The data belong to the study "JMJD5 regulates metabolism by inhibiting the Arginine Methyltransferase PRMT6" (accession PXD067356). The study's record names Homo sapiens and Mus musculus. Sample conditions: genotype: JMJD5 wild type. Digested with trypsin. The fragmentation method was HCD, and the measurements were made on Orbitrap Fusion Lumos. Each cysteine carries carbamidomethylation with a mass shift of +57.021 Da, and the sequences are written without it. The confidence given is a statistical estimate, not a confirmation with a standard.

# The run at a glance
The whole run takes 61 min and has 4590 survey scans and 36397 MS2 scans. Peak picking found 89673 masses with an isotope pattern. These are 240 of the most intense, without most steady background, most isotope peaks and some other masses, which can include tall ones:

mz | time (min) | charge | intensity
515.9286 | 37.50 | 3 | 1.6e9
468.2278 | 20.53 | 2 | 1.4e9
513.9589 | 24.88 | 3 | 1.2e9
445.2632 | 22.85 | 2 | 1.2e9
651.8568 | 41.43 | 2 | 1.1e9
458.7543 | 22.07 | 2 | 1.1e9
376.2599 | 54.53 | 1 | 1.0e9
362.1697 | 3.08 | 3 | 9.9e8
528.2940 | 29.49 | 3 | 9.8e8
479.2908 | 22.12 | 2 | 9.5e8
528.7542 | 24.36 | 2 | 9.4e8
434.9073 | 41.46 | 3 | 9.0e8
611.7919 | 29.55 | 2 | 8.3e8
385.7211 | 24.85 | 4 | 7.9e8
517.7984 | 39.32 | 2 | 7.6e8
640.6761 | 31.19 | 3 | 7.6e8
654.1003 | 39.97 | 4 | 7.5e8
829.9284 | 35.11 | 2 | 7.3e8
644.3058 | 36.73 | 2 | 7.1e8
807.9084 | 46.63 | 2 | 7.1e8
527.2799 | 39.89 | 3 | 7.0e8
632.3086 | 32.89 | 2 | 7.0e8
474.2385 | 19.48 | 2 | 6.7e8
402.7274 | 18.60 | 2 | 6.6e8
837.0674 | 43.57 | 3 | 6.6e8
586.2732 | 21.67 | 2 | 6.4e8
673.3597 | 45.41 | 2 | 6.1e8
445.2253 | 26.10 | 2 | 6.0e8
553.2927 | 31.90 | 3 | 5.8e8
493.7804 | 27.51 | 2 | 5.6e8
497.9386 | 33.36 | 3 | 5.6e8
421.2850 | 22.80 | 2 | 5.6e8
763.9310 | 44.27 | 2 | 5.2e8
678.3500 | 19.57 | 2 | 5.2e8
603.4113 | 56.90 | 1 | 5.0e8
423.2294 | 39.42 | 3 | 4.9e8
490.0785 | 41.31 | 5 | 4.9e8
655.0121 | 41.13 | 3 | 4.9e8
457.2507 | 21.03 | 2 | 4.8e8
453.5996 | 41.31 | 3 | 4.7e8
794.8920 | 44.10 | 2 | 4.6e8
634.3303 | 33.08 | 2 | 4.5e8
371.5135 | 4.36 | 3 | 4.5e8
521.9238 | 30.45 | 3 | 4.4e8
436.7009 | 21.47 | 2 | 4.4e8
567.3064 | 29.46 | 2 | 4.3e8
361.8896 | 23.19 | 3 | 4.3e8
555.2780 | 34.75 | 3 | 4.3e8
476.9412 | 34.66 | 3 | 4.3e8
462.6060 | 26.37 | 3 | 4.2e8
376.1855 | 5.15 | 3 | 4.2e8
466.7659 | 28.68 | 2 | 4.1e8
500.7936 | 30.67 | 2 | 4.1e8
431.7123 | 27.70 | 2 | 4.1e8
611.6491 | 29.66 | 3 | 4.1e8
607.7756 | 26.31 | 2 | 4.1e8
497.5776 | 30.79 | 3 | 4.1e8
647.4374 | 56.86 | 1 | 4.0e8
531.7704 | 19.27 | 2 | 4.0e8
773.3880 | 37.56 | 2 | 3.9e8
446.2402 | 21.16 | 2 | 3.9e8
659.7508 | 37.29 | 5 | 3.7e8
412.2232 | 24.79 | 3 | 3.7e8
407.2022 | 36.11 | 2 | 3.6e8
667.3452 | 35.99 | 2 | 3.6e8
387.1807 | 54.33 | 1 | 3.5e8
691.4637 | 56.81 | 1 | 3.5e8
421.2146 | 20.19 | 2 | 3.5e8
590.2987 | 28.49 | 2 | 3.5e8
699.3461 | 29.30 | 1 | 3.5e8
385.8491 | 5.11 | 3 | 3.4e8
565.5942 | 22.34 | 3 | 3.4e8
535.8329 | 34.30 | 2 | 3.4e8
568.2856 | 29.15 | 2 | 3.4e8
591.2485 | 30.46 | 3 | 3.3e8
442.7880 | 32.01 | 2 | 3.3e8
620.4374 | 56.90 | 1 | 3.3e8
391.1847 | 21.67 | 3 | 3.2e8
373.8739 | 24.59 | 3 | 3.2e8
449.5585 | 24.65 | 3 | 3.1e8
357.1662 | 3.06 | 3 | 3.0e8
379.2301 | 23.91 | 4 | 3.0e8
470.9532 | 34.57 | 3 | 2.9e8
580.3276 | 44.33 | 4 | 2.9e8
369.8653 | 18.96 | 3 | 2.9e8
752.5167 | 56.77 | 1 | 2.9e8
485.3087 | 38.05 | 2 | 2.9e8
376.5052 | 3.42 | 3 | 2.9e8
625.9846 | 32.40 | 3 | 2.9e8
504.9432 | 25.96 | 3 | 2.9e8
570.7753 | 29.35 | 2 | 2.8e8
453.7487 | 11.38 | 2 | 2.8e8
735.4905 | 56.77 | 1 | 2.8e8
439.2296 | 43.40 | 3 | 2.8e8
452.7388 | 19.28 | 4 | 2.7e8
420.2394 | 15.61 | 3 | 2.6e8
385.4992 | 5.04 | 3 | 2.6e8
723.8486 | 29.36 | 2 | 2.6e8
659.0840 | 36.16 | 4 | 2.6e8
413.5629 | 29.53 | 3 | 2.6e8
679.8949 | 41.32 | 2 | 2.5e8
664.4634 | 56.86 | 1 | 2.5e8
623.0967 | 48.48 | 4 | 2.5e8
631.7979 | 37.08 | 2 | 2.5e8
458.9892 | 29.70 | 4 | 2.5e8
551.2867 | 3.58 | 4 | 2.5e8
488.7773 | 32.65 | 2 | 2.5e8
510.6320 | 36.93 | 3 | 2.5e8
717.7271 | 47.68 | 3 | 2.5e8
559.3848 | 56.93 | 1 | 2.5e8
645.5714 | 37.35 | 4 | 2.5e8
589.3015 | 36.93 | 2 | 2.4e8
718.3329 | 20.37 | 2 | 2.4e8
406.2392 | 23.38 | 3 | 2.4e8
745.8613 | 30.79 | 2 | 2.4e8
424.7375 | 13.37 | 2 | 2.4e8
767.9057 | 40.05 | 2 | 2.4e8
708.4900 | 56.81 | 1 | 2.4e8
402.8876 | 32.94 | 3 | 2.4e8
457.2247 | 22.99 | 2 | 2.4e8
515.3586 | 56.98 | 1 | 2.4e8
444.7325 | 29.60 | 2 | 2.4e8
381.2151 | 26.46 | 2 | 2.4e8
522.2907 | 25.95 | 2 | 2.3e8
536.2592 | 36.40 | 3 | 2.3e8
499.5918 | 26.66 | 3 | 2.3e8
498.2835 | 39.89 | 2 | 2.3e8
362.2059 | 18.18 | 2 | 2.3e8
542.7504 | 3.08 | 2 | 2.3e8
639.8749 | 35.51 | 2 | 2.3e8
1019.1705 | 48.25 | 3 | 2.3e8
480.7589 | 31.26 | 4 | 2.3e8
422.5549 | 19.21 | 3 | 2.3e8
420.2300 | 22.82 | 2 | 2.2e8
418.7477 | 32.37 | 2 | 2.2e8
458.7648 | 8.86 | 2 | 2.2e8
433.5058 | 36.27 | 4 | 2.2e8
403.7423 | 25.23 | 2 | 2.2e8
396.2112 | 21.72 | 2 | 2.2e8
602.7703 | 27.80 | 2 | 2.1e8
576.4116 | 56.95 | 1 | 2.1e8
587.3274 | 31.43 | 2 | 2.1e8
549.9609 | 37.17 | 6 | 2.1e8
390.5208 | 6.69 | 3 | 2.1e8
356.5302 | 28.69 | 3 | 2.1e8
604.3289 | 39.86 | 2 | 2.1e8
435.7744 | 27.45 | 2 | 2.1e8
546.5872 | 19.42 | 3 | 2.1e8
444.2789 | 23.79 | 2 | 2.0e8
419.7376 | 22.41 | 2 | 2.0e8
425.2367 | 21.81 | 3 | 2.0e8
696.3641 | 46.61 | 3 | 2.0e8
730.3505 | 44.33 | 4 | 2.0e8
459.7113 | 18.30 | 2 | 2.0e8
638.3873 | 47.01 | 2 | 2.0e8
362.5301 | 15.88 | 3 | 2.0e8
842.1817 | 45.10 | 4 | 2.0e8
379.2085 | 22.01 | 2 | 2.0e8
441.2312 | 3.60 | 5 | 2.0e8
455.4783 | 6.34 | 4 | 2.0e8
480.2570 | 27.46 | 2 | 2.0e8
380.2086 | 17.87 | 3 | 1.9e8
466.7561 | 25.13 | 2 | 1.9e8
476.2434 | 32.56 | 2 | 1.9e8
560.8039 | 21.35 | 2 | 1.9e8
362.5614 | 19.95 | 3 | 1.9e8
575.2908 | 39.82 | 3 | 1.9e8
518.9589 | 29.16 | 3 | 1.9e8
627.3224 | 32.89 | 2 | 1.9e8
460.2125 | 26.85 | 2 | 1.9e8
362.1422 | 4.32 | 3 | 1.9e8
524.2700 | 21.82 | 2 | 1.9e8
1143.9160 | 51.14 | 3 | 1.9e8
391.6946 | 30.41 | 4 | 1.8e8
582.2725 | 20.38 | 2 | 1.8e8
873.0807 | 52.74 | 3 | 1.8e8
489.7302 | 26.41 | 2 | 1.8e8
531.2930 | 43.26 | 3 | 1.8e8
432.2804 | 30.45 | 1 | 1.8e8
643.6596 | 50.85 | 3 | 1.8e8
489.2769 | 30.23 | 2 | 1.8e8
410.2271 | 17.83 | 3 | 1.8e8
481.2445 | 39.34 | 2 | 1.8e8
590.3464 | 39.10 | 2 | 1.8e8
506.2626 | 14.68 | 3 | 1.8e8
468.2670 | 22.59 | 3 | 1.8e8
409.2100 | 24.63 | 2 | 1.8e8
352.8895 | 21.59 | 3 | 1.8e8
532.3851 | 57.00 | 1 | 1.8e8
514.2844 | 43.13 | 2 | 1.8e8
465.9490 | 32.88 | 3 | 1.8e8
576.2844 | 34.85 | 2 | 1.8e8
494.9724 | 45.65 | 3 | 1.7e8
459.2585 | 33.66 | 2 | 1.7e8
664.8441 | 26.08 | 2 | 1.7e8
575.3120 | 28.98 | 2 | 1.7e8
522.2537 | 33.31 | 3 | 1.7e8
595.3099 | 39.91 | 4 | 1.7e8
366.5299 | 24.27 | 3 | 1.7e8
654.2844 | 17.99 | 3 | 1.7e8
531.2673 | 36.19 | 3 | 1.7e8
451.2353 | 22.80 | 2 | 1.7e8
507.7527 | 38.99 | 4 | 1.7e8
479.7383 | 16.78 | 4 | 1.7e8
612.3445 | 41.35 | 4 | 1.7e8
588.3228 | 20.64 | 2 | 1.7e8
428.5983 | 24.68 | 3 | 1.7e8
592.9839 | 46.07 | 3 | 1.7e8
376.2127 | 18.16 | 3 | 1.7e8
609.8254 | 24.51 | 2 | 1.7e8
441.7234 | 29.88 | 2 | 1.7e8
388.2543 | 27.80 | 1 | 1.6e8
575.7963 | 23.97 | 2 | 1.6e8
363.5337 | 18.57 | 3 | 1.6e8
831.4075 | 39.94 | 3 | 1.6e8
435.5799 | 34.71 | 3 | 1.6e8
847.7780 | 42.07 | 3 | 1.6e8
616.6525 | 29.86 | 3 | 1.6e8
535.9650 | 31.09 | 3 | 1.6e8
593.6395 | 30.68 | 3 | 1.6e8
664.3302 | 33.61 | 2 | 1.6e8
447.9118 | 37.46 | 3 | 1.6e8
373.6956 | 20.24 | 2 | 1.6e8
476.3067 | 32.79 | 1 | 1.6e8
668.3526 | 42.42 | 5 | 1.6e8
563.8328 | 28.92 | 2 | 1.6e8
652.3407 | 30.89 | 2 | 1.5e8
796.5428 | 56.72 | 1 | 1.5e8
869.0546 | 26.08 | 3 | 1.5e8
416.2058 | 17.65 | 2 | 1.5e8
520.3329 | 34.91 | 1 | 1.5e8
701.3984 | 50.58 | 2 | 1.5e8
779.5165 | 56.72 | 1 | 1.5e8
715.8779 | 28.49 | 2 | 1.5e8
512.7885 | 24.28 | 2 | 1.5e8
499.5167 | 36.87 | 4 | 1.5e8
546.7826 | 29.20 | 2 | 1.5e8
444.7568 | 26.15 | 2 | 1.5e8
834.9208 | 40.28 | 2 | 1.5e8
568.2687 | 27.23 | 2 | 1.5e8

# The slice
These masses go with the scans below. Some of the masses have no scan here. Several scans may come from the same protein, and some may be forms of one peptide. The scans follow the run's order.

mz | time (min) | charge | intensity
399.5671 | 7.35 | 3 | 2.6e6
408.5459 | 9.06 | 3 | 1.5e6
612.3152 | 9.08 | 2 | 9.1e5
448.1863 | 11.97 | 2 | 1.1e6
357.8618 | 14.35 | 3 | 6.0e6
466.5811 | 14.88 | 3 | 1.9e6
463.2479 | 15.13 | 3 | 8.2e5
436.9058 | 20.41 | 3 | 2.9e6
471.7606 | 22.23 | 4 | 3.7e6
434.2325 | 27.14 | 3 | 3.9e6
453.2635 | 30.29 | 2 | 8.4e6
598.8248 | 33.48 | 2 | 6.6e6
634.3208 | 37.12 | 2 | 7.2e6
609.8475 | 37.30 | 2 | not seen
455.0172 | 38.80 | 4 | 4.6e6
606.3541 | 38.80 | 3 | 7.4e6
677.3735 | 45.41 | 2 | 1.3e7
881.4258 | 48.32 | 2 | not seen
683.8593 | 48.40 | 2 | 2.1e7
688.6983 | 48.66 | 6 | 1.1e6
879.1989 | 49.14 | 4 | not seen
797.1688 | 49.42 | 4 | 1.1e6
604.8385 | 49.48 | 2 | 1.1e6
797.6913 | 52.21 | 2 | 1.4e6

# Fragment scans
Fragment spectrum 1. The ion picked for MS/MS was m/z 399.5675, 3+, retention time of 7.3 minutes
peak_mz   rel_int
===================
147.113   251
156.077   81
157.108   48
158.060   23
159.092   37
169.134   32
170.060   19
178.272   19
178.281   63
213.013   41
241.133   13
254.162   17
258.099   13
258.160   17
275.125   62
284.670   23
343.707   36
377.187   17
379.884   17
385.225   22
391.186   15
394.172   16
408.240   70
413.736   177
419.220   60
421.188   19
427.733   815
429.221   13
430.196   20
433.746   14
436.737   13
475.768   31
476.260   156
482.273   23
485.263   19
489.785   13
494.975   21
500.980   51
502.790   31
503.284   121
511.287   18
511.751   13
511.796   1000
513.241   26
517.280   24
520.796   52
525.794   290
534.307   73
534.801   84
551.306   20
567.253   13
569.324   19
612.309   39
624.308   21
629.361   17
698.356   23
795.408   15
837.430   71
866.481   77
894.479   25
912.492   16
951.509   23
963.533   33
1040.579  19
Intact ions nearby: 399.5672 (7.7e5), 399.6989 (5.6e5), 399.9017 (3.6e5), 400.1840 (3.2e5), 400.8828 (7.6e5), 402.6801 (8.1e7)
Best match: RPSARTQGPVK
Confidence: secure
Identified fragments: y1 147.113, b2 254.162, b5++ 284.670, b8-NH3++ 419.220, b8++ 427.733, b9++ 476.260, y5-NH3 511.287, b10-NH3++ 517.280, y10++ 520.796, b10++ 525.794, b5-NH3 551.306, y6 629.361, b8-NH3 837.430, b9 951.509, y10 1040.579

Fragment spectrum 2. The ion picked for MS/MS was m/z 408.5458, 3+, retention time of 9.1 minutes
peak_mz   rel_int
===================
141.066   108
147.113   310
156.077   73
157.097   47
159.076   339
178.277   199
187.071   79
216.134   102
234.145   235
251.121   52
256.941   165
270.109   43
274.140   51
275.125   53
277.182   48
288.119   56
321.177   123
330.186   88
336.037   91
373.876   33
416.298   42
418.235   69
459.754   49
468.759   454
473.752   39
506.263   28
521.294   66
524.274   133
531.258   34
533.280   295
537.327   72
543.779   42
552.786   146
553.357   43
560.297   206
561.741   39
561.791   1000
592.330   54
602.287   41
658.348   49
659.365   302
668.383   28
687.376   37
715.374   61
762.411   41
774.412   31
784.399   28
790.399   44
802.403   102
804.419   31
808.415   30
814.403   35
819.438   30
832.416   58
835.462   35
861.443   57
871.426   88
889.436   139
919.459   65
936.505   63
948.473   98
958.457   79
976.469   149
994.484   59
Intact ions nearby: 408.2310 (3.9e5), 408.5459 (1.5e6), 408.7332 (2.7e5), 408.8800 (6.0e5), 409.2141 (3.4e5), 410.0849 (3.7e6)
Best match: TGETSRALSSSK
Confidence: secure
Identified fragments: b2-H2O 141.066, y1 147.113, b2 159.076, internal GE 187.071, y2-H2O 216.134, y2 234.145, b3-H2O 270.109, b3 288.119, y3 321.177, y8++ 418.235, y9-H2O++ 459.754, y9++ 468.759, y5 521.294, y10-H2O++ 524.274, y10++ 533.280, y11-H2O++ 552.786, y11++ 561.791, y6 592.330, y8 835.462, y9 936.505

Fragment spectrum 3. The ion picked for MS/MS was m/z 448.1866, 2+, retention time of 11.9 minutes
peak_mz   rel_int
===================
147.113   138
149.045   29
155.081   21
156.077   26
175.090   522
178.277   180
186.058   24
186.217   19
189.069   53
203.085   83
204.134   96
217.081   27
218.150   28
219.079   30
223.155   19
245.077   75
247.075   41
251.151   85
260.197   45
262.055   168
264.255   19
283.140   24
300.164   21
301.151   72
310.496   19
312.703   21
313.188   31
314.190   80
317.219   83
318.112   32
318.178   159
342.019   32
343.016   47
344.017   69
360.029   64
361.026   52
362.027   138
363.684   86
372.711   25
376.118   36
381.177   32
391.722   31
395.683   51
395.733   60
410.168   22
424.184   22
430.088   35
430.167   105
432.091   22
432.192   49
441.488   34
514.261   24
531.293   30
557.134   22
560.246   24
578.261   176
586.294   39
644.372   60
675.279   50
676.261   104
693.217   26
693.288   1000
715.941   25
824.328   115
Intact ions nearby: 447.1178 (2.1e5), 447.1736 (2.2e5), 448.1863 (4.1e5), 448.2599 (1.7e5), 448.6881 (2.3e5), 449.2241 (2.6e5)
Best match: AMDEMNGK
Confidence: secure
Identified fragments: y1 147.113, a2 175.090, b2 203.085, y2 204.134, internal DE-CO 217.081, internal MD-CO 219.079, internal DE 245.077, internal MD 247.075, y3-NH3 301.151, b3 318.112, y3 318.178, internal MDE 376.118, y4-NH3 432.192, y5-H2O 560.246, y5 578.261, y6-H2O 675.279, y6-NH3 676.261, y6 693.288, y7 824.328

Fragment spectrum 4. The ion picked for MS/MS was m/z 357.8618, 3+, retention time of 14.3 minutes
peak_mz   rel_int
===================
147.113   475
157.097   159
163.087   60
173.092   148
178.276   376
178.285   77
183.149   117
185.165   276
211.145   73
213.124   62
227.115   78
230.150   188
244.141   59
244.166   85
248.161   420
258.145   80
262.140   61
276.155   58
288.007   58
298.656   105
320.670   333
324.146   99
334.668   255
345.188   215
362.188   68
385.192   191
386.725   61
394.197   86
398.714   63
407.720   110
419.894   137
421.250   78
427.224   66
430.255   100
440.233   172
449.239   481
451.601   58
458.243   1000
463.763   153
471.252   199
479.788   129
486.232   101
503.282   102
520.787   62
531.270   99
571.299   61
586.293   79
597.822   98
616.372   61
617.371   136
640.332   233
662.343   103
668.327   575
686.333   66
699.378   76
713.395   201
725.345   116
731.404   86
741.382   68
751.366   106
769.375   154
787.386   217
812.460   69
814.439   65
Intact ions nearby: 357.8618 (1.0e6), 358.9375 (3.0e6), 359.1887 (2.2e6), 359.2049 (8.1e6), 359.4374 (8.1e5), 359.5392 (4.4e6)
Best match: GVTSRWHTK
Confidence: secure
Identified fragments: y1 147.113, b2 157.097, a3 230.150, y2 248.161, b3 258.145, internal TSR 345.188, y6-H2O++ 398.714, y6++ 407.720, y7-H2O++ 449.239, y7++ 458.243, internal TSRW 531.270, y4 571.299, y6 814.439

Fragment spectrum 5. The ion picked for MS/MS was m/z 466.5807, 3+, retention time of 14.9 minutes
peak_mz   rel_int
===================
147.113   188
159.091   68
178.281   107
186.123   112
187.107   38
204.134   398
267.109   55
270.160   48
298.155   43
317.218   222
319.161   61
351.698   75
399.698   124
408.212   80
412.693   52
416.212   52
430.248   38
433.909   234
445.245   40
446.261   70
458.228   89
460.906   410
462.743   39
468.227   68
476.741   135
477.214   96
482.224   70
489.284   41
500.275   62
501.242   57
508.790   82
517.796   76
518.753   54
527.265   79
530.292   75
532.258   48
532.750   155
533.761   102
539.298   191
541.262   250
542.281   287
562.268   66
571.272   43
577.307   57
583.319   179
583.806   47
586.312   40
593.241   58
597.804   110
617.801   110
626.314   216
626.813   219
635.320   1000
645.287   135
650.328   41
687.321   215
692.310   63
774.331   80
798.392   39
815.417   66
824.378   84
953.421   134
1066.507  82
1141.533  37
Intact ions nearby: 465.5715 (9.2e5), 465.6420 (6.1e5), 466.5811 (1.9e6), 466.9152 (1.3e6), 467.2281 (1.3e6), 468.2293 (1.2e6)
Best match: KWQRTDHELGK
Confidence: secure
Identified fragments: y1 147.113, immonium W 159.091, y2-H2O 186.123, y2-NH3 187.107, y2 204.134, internal HE 267.109, b2-NH3 298.155, y3 317.218, b6-NH3++ 399.698, b6++ 408.212, y4 446.261, p-NH3+++ 460.906, b7-NH3++ 468.227, b7++ 476.741, internal QRTD 501.242, b8-H2O++ 532.258, b8-NH3++ 532.750, b8++ 541.262, y9++ 542.281, y5 583.319, b9++ 597.804, b10-NH3++ 617.801, b10++ 626.314, y10-NH3++ 626.813, y10++ 635.320, b6-NH3 798.392, b6 815.417
Probably co-isolated: GTEYYDGK (2+), giving y3 319.161, y4 482.224, y5 645.287, y6 774.331

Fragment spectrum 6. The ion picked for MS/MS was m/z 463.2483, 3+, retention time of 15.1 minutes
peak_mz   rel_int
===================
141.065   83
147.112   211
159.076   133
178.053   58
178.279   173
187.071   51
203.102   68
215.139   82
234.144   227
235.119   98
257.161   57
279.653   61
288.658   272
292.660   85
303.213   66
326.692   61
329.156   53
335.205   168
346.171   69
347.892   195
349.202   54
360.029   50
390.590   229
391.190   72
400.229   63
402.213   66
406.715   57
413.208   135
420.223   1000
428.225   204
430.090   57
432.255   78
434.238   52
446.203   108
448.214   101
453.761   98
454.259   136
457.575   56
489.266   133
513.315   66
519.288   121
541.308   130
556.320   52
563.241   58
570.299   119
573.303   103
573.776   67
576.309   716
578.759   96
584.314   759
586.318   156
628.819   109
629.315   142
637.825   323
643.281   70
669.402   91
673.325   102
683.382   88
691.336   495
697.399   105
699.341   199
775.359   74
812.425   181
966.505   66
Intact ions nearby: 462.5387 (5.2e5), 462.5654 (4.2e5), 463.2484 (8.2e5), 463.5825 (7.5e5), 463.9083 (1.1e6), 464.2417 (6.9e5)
Best match: IERANLDGSERK
Confidence: secure
Identified fragments: y1 147.112, a2 215.139, y5-H2O++ 279.653, y5++ 288.658, b5++ 292.660, y2 303.213, y6++ 346.171, b6++ 349.202, b7++ 406.715, y3 432.255, p-NH3+++ 457.575, y4 519.288, a5 556.320, y10++ 573.303, y5 576.309, b5 584.314, y11-H2O++ 628.819, y11-NH3++ 629.315, y11++ 637.825, a6 669.402, y6-H2O 673.325, y6 691.336, b6 697.399, b7 812.425

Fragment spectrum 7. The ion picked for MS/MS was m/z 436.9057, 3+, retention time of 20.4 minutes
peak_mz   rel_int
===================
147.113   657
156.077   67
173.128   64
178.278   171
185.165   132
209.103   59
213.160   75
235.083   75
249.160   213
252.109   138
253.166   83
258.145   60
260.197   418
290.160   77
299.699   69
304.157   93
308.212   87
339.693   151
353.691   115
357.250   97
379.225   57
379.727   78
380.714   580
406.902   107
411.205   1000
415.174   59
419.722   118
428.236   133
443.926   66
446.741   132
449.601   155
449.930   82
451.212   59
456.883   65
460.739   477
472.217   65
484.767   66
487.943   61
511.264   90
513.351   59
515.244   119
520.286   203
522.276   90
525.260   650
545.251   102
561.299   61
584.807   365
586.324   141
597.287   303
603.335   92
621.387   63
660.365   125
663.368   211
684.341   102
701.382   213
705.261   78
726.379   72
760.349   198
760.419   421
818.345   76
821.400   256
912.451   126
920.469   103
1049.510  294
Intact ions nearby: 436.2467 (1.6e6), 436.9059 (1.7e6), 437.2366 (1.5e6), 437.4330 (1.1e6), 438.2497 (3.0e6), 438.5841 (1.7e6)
Best match: HARNQVDVEIK
Confidence: secure
Identified fragments: y1 147.113, b2 209.103, y2 260.197, b5++ 304.157, b6++ 353.691, b7++ 411.205, b8++ 460.739, b9++ 525.260, y10++ 586.324, y5 603.335, b7 821.400, b8 920.469, b9 1049.510

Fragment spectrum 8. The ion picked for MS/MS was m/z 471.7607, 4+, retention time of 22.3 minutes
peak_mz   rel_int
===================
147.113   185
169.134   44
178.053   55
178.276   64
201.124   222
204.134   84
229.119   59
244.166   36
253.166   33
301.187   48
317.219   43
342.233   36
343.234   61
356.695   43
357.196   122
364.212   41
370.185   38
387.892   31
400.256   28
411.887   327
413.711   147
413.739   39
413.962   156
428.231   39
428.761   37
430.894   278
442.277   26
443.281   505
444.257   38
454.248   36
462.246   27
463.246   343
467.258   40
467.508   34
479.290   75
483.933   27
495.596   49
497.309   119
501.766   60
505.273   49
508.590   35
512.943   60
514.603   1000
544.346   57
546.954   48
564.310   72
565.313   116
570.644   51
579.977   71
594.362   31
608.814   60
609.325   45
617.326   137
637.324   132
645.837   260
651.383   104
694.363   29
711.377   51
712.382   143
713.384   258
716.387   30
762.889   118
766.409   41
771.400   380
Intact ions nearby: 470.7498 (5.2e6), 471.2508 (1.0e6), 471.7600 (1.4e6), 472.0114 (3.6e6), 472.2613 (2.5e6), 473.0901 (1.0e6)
Best match: RRSTSRQFVDGPPGPVK
Confidence: secure
Identified fragments: y1 147.113, y3 343.234, y4 400.256, b10+++ 411.887, b7-NH3++ 428.231, b11+++ 430.894, b12+++ 463.246, p-H2O++++ 467.258, p-NH3++++ 467.508, b13+++ 495.596, y5 497.309, b8-NH3++ 501.766, b14+++ 514.603, b15+++ 546.954, b16+++ 579.977, y6 594.362, b10-NH3++ 608.814, b10++ 617.326, b11-NH3++ 637.324, b11++ 645.837, y7 651.383, b12++ 694.363, b14-NH3++ 762.889, y8 766.409, b14++ 771.400

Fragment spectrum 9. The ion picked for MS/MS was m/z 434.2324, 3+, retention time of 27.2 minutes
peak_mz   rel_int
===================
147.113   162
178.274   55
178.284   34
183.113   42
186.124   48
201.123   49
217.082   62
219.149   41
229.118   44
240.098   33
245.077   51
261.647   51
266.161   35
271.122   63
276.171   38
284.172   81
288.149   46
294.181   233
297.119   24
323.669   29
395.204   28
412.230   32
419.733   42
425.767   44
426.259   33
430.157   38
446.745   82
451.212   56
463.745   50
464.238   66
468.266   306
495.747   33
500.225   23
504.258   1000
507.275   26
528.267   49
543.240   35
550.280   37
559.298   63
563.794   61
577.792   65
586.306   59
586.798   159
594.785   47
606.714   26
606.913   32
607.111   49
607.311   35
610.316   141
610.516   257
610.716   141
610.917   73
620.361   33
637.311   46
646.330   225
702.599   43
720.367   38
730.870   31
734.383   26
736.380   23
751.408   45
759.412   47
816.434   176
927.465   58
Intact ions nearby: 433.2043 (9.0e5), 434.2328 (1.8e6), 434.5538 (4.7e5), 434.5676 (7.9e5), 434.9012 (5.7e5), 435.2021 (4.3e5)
Best match: MRYVSVRDFK
Confidence: secure
Identified fragments: y1 147.113, b2-NH3 271.122, y2-H2O 276.171, b2 288.149, y2 294.181, b7++ 446.745, b3 451.212, b8-NH3++ 495.747, b8++ 504.258, y8++ 507.275, b4 550.280, b9++ 577.792, b5 637.311, y6-NH3 734.383, b6 736.380, y6 751.408
Probably co-isolated: LDEQGLSFQHK (3+), giving b2 229.118, y2 284.172, y3 412.230, b5 543.240, y4 559.298, y5 646.330, y6 759.412, y7 816.434

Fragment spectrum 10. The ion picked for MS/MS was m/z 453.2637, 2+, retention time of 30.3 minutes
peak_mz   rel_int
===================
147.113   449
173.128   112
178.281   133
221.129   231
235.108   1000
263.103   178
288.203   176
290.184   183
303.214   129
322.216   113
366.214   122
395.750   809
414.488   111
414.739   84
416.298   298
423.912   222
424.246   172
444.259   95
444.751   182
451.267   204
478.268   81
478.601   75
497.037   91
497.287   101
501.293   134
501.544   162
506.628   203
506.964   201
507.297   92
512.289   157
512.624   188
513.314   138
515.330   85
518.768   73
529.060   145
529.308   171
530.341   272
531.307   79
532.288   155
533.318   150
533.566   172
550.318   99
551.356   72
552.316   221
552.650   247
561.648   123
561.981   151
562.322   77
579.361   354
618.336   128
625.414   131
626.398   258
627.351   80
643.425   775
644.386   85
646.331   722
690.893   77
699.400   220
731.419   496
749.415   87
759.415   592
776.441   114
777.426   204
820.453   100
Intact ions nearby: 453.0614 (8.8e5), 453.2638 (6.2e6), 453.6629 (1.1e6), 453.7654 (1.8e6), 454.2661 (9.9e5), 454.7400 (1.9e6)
Best match: DFLRNLK
Confidence: secure
Identified fragments: y1 147.113, a2 235.108, b2 263.103, y5++ 322.216, y6++ 395.750, p-H2O++ 444.259, p-NH3++ 444.751, y4-NH3 513.314, y4 530.341, internal FLRN 531.307, b4 532.288, a5 618.336, y5-NH3 626.398, y5 643.425, b5 646.331, a6 731.419, b6 759.415

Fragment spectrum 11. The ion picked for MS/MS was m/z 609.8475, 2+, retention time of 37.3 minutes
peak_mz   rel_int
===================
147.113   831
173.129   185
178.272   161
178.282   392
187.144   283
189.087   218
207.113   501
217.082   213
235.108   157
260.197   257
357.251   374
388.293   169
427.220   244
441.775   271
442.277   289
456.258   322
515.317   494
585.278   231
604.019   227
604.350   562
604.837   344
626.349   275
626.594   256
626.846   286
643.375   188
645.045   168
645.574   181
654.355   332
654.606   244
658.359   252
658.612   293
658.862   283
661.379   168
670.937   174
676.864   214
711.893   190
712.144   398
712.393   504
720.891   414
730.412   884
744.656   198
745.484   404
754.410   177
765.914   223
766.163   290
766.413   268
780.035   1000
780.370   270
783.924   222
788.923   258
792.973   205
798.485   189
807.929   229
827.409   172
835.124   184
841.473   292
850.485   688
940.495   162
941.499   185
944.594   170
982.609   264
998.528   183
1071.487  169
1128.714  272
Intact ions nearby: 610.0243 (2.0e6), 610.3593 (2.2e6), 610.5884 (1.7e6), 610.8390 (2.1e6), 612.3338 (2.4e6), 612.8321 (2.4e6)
Best match: no confident match

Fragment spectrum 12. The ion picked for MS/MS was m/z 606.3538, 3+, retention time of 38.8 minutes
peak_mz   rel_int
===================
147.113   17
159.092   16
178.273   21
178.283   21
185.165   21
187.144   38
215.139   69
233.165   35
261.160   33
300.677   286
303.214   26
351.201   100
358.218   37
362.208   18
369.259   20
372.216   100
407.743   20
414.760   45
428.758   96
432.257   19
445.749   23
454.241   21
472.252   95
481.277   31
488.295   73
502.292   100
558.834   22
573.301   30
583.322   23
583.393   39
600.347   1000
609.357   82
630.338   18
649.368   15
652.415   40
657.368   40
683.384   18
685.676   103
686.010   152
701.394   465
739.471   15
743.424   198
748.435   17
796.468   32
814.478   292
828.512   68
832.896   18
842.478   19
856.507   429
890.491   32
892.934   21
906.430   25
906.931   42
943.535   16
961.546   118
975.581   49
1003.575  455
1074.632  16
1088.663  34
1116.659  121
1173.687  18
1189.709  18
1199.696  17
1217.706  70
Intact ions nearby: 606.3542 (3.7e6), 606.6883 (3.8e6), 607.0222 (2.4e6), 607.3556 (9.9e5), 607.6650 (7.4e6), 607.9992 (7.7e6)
Best match: IVRTLCLFLTPAERK
Confidence: secure
Identified fragments: y1 147.113, a2 185.165, internal TL-CO 187.144, internal TL 215.139, internal LF-CO 233.165, internal LF 261.160, y5++ 300.677, y2 303.214, y6++ 351.201, internal FLT 362.208, b3 369.259, b6++ 372.216, y7++ 407.743, b7++ 428.758, y3 432.257, internal PAER 454.241, y8++ 481.277, b8++ 502.292, b9++ 558.834, y5-NH3 583.322, b5 583.393, y5 600.347, b10++ 609.357, b11-NH3++ 649.368, y6-H2O 683.384, y6 701.394, b6 743.424, y7-H2O 796.468, y7 814.478, a7 828.512, b7 856.507, y8-H2O 943.535, y8 961.546, a8 975.581, b8 1003.575, y9 1074.632, a9 1088.663, b9 1116.659, a10 1189.709, b10-H2O 1199.696, b10 1217.706

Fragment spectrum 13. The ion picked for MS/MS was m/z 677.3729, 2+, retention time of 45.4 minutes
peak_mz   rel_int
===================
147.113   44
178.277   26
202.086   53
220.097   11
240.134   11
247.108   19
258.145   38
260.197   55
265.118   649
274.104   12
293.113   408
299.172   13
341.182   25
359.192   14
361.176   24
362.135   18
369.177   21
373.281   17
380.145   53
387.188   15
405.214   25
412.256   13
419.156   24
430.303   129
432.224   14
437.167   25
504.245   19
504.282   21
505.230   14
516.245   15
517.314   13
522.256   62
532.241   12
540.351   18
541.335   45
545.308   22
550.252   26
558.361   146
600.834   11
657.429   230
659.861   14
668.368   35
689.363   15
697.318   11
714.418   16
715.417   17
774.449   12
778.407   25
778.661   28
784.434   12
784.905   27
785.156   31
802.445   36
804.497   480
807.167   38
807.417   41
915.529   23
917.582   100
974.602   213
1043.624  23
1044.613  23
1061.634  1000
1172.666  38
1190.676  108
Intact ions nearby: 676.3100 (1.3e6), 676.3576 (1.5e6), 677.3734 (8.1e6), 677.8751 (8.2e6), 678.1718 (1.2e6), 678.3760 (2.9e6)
Best match: YESGLFVQGLLK
Confidence: secure
Identified fragments: y1 147.113, internal SGL-H2O 240.134, internal SGL 258.145, y2 260.197, a2 265.118, internal ESG 274.104, b2 293.113, internal QGL 299.172, b3-H2O 362.135, y3 373.281, b3 380.145, internal ESGL 387.188, internal SGLF 405.214, internal QGLL 412.256, b4-H2O 419.156, y4 430.303, internal FVQG 432.224, b4 437.167, a5 522.256, b5-H2O 532.241, y5-NH3 541.335, b5 550.252, y5 558.361, y6 657.429, p-H2O++ 668.368, b6 697.318, y7 804.497, y8 917.582, y9 974.602, y10-H2O 1043.624, y10-NH3 1044.613, y10 1061.634, y11-H2O 1172.666, y11 1190.676

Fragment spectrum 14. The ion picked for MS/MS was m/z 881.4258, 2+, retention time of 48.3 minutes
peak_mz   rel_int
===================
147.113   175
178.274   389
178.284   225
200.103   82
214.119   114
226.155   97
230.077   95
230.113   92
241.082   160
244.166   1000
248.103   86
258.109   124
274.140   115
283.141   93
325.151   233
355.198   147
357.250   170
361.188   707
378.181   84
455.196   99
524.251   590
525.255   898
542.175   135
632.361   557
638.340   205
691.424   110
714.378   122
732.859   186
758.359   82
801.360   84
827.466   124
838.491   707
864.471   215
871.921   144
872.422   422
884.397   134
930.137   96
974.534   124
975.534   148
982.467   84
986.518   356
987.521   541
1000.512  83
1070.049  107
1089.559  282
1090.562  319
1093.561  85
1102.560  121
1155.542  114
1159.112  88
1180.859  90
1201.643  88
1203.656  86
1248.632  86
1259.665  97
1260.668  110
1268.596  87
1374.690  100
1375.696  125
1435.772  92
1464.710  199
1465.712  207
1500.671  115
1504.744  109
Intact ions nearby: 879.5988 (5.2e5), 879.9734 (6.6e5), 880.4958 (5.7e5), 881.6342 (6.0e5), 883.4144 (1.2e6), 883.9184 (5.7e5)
Best match: QEEDGLDFLNNLEPK isolated at M+1
Confidence: secure
Identified fragments: y1 147.113, y2-H2O 226.155, a2 230.113, b2-NH3 241.082, y2 244.166, b2 258.109, y3-H2O 355.198, b5-NH3 542.175, y6 714.378, y7 827.466, p-H2O++ 871.921, p-H2O++ isotope 872.422, y8 974.534, y8 isotope 975.534, y9 1089.559, y9 isotope 1090.562, y11 1259.665, y11 isotope 1260.668, y12 1374.690, y12 isotope 1375.696

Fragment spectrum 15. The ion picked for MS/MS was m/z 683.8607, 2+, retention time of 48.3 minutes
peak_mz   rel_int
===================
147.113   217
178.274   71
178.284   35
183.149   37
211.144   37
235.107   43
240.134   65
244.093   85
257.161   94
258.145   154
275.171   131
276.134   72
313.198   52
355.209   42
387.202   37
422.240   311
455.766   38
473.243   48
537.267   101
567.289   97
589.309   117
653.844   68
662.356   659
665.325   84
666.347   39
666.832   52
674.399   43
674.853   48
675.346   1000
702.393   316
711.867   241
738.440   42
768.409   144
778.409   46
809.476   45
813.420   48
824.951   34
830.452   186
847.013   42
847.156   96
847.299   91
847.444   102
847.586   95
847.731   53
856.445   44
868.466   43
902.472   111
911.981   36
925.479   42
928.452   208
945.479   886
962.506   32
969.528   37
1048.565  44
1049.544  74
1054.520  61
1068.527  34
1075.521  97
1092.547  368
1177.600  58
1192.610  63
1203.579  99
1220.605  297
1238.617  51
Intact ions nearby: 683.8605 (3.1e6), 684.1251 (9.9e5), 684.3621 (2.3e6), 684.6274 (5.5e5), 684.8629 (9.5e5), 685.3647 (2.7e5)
Best match: none found

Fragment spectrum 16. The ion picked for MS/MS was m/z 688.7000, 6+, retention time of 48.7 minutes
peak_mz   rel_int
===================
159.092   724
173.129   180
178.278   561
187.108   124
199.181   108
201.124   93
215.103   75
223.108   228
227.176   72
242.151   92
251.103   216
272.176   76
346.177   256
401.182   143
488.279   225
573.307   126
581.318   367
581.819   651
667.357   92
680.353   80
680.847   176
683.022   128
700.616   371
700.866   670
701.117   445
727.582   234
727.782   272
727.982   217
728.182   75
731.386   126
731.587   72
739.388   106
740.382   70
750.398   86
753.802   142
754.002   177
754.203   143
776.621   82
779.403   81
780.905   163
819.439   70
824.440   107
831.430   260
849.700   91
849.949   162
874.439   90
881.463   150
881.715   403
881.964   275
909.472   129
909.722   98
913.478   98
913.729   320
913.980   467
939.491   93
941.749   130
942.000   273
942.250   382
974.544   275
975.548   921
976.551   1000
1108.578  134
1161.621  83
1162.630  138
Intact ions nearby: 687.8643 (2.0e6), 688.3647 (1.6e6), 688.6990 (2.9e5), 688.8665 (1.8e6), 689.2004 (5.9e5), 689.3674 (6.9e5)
Best match: YSILQQTPRSPGLFSVHPSTGVITTVSHYLDREVVDK
Confidence: uncertain
Identified fragments: a2 223.108, b2 251.103, b3-H2O 346.177, y11++ 680.847, y20+++ 739.388, y13++ 780.905, y14++ 831.430, b8-H2O 913.478, y20++ 1108.578

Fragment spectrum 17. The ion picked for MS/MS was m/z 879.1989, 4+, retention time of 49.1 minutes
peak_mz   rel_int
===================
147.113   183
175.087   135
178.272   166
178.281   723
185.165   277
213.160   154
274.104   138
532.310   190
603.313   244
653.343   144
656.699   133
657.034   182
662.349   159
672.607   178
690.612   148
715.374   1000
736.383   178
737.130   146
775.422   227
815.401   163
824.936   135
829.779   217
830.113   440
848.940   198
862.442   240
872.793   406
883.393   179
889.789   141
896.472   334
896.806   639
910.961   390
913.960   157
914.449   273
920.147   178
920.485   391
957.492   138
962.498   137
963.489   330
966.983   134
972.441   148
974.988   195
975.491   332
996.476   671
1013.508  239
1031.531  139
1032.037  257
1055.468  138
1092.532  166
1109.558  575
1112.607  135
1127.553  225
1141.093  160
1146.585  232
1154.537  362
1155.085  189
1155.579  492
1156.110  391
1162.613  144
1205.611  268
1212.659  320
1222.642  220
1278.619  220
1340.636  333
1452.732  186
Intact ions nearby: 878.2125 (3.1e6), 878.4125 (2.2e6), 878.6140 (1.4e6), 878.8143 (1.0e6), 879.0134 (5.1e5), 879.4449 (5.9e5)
Best match: [Acetyl]-ASNPERGEILLTELQGDSRSLPFSENVSAVQK
Confidence: probable
Identified fragments: y1 147.113, y5 532.310, y11++ 603.313, b12-H2O++ 653.343, b12++ 662.349, y15++ 824.936, b8 883.393, y17++ 910.961, y18++ 974.988, y18++ isotope 975.491, b9 996.476, y19++ 1031.531, y19++ isotope 1032.037, b10-NH3 1092.532, b10 1109.558, y21++ 1146.585, b21++ 1155.085, b21++ isotope 1155.579, y11 1205.611, b11 1222.642, b13 1452.732

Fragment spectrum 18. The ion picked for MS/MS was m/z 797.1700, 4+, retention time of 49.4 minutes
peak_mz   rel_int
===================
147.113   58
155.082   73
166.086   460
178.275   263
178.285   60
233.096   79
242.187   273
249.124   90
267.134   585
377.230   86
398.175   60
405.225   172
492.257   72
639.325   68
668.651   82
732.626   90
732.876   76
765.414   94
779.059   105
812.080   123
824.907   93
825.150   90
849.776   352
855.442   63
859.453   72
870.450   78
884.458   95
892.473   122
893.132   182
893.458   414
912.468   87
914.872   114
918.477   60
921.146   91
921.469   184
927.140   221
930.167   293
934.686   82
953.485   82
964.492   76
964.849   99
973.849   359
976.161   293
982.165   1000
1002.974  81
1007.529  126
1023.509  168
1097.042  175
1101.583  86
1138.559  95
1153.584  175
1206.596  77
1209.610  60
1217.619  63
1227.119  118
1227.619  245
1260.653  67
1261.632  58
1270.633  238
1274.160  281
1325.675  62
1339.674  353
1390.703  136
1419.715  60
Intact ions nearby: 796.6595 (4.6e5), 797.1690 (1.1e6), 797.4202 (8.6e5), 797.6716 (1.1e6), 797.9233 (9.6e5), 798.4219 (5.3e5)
Best match: IKPGLHSFIFGRPFYTSVQERDVLMTF
Confidence: probable
Identified fragments: internal PG 155.082, y1 166.086, internal MT 233.096, b2 242.187, y2-H2O 249.124, y2 267.134, y3 398.175, internal PGLH 405.225, internal PGLHS 492.257, internal PGLHSF 639.325, b22+++ 859.453, b23+++ 892.473, b24+++ 930.167, b25+++ 973.849, y25+++ 982.165, b26+++ 1007.529, y17++ 1023.509, y18++ 1097.042, y9 1138.559, y19++ 1153.584, y20++ 1227.119, y20++ isotope 1227.619, y21-H2O++ 1261.632, y21++ 1270.633

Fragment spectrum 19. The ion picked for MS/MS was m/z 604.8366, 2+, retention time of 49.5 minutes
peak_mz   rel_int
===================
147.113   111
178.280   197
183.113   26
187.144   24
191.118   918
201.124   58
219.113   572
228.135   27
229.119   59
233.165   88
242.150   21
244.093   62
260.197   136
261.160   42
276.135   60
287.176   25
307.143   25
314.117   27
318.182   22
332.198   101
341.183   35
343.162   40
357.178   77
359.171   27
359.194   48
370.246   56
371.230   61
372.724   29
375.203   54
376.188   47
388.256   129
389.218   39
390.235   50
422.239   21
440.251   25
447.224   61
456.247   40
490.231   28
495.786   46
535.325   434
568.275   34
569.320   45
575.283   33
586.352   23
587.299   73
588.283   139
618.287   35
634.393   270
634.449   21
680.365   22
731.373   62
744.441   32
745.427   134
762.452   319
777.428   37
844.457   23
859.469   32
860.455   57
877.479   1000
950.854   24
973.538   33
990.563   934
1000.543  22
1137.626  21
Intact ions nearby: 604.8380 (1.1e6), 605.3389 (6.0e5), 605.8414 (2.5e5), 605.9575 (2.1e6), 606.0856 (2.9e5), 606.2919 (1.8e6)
Best match: AFLDQVFQLK
Confidence: secure
Identified fragments: y1 147.113, a2 191.118, internal LD-CO 201.124, b2 219.113, internal QV 228.135, internal LD 229.119, internal FL-CO 233.165, internal QL 242.150, internal DQ 244.093, y2 260.197, internal FL 261.160, internal FQ 276.135, b3 332.198, internal DQV 343.162, internal LDQ 357.178, y3-H2O 370.246, y3-NH3 371.230, internal QVF 375.203, internal FLD 376.188, y3 388.256, internal FQL 389.218, b4 447.224, internal LDQV 456.247, internal DQVF 490.231, y8++ 495.786, y4 535.325, y9++ 569.320, b5 575.283, y5 634.393, y6-NH3 745.427, y6 762.452, y7-H2O 859.469, y7-NH3 860.455, y7 877.479, y8-NH3 973.538, y8 990.563, y9 1137.626

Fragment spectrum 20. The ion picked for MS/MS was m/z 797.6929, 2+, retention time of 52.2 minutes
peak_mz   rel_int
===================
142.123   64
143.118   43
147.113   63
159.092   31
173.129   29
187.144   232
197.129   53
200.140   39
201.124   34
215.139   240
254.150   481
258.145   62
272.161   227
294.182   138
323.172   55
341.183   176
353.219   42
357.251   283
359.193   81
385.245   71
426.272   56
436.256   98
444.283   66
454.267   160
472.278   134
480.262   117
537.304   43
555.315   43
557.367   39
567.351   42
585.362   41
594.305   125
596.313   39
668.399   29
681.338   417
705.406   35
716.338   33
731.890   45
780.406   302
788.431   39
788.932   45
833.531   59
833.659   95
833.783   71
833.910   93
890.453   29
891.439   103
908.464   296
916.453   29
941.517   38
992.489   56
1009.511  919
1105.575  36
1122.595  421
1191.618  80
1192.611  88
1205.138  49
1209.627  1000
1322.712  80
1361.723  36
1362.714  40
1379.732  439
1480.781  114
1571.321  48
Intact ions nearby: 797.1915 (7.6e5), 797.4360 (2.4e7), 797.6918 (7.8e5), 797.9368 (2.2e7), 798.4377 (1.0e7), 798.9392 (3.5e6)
Best match: unassigned
Several fragments fit a peptide of similar m/z: ITGLSLTQVSNWFK (2+), giving y1 147.113, b2 215.139, b3 272.161, y2 294.182, b4 385.245, b5 472.278, y3 480.262, b6 585.362, y4 594.305, y5 681.338, y6 780.406, y7 908.464, y8 1009.511, y9 1122.595, y10 1209.627, y11 1322.712, y12 1379.732, y13 1480.781

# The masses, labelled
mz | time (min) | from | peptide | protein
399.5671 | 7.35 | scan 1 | RPSARTQGPVK | SEC16A
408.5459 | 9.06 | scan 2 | TGETSRALSSSK | SUB1
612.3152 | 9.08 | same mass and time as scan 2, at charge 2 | TGETSRALSSSK | SUB1
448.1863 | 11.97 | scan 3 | AMDEMNGK | HNRNPR
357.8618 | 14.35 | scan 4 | GVTSRWHTK | RPL3 (or a close relative)
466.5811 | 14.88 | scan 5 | KWQRTDHELGK | RACGAP1
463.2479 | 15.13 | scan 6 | IERANLDGSERK | LRP4
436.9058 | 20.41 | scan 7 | HARNQVDVEIK | RACGAP1
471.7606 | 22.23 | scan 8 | RRSTSRQFVDGPPGPVK | RACGAP1
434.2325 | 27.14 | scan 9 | MRYVSVRDFK | SUB1
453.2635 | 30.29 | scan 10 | DFLRNLK | RACGAP1
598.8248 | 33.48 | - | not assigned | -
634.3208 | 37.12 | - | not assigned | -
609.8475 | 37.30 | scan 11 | not assigned | -
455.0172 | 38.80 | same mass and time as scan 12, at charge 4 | IVRTLCLFLTPAERK | C9orf72
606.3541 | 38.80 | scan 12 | IVRTLCLFLTPAERK | C9orf72
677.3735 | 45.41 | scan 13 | YESGLFVQGLLK | C9orf72
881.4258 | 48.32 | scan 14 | QEEDGLDFLNNLEPK isolated at M+1 | DSC3, a contaminant
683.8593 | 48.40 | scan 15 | not assigned | -
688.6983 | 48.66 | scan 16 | YSILQQTPRSPGLFSVHPSTGVITTVSHYLDREVVDK (uncertain) | DSC3, a contaminant, if the peptide is right
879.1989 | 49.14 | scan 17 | [Acetyl]-ASNPERGEILLTELQGDSRSLPFSENVSAVQK | PKN2
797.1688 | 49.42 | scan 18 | IKPGLHSFIFGRPFYTSVQERDVLMTF | C9orf72
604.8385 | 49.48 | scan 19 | AFLDQVFQLK | C9orf72
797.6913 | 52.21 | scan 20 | not assigned | -

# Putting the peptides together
- Scans 2 and 9: 2 peptides of Activated RNA polymerase II transcriptional coactivator p15 (SUB1, P53999). These scans cover residues 42-53 and 69-78 of its 127 residues.
- Scans 5, 7, 8 and 10: 4 peptides of Rac GTPase-activating protein 1 (RACGAP1, Q9H0H5). These scans cover residues 43-53, 74-84, 183-199 and 424-430 of its 632 residues.
- Scans 12, 13, 18 and 19: 4 peptides of Guanine nucleotide exchange factor C9orf72 (C9orf72, Q96LT7). These scans cover residues 247-261, 274-285, 379-388 and 455-481 of its 481 residues.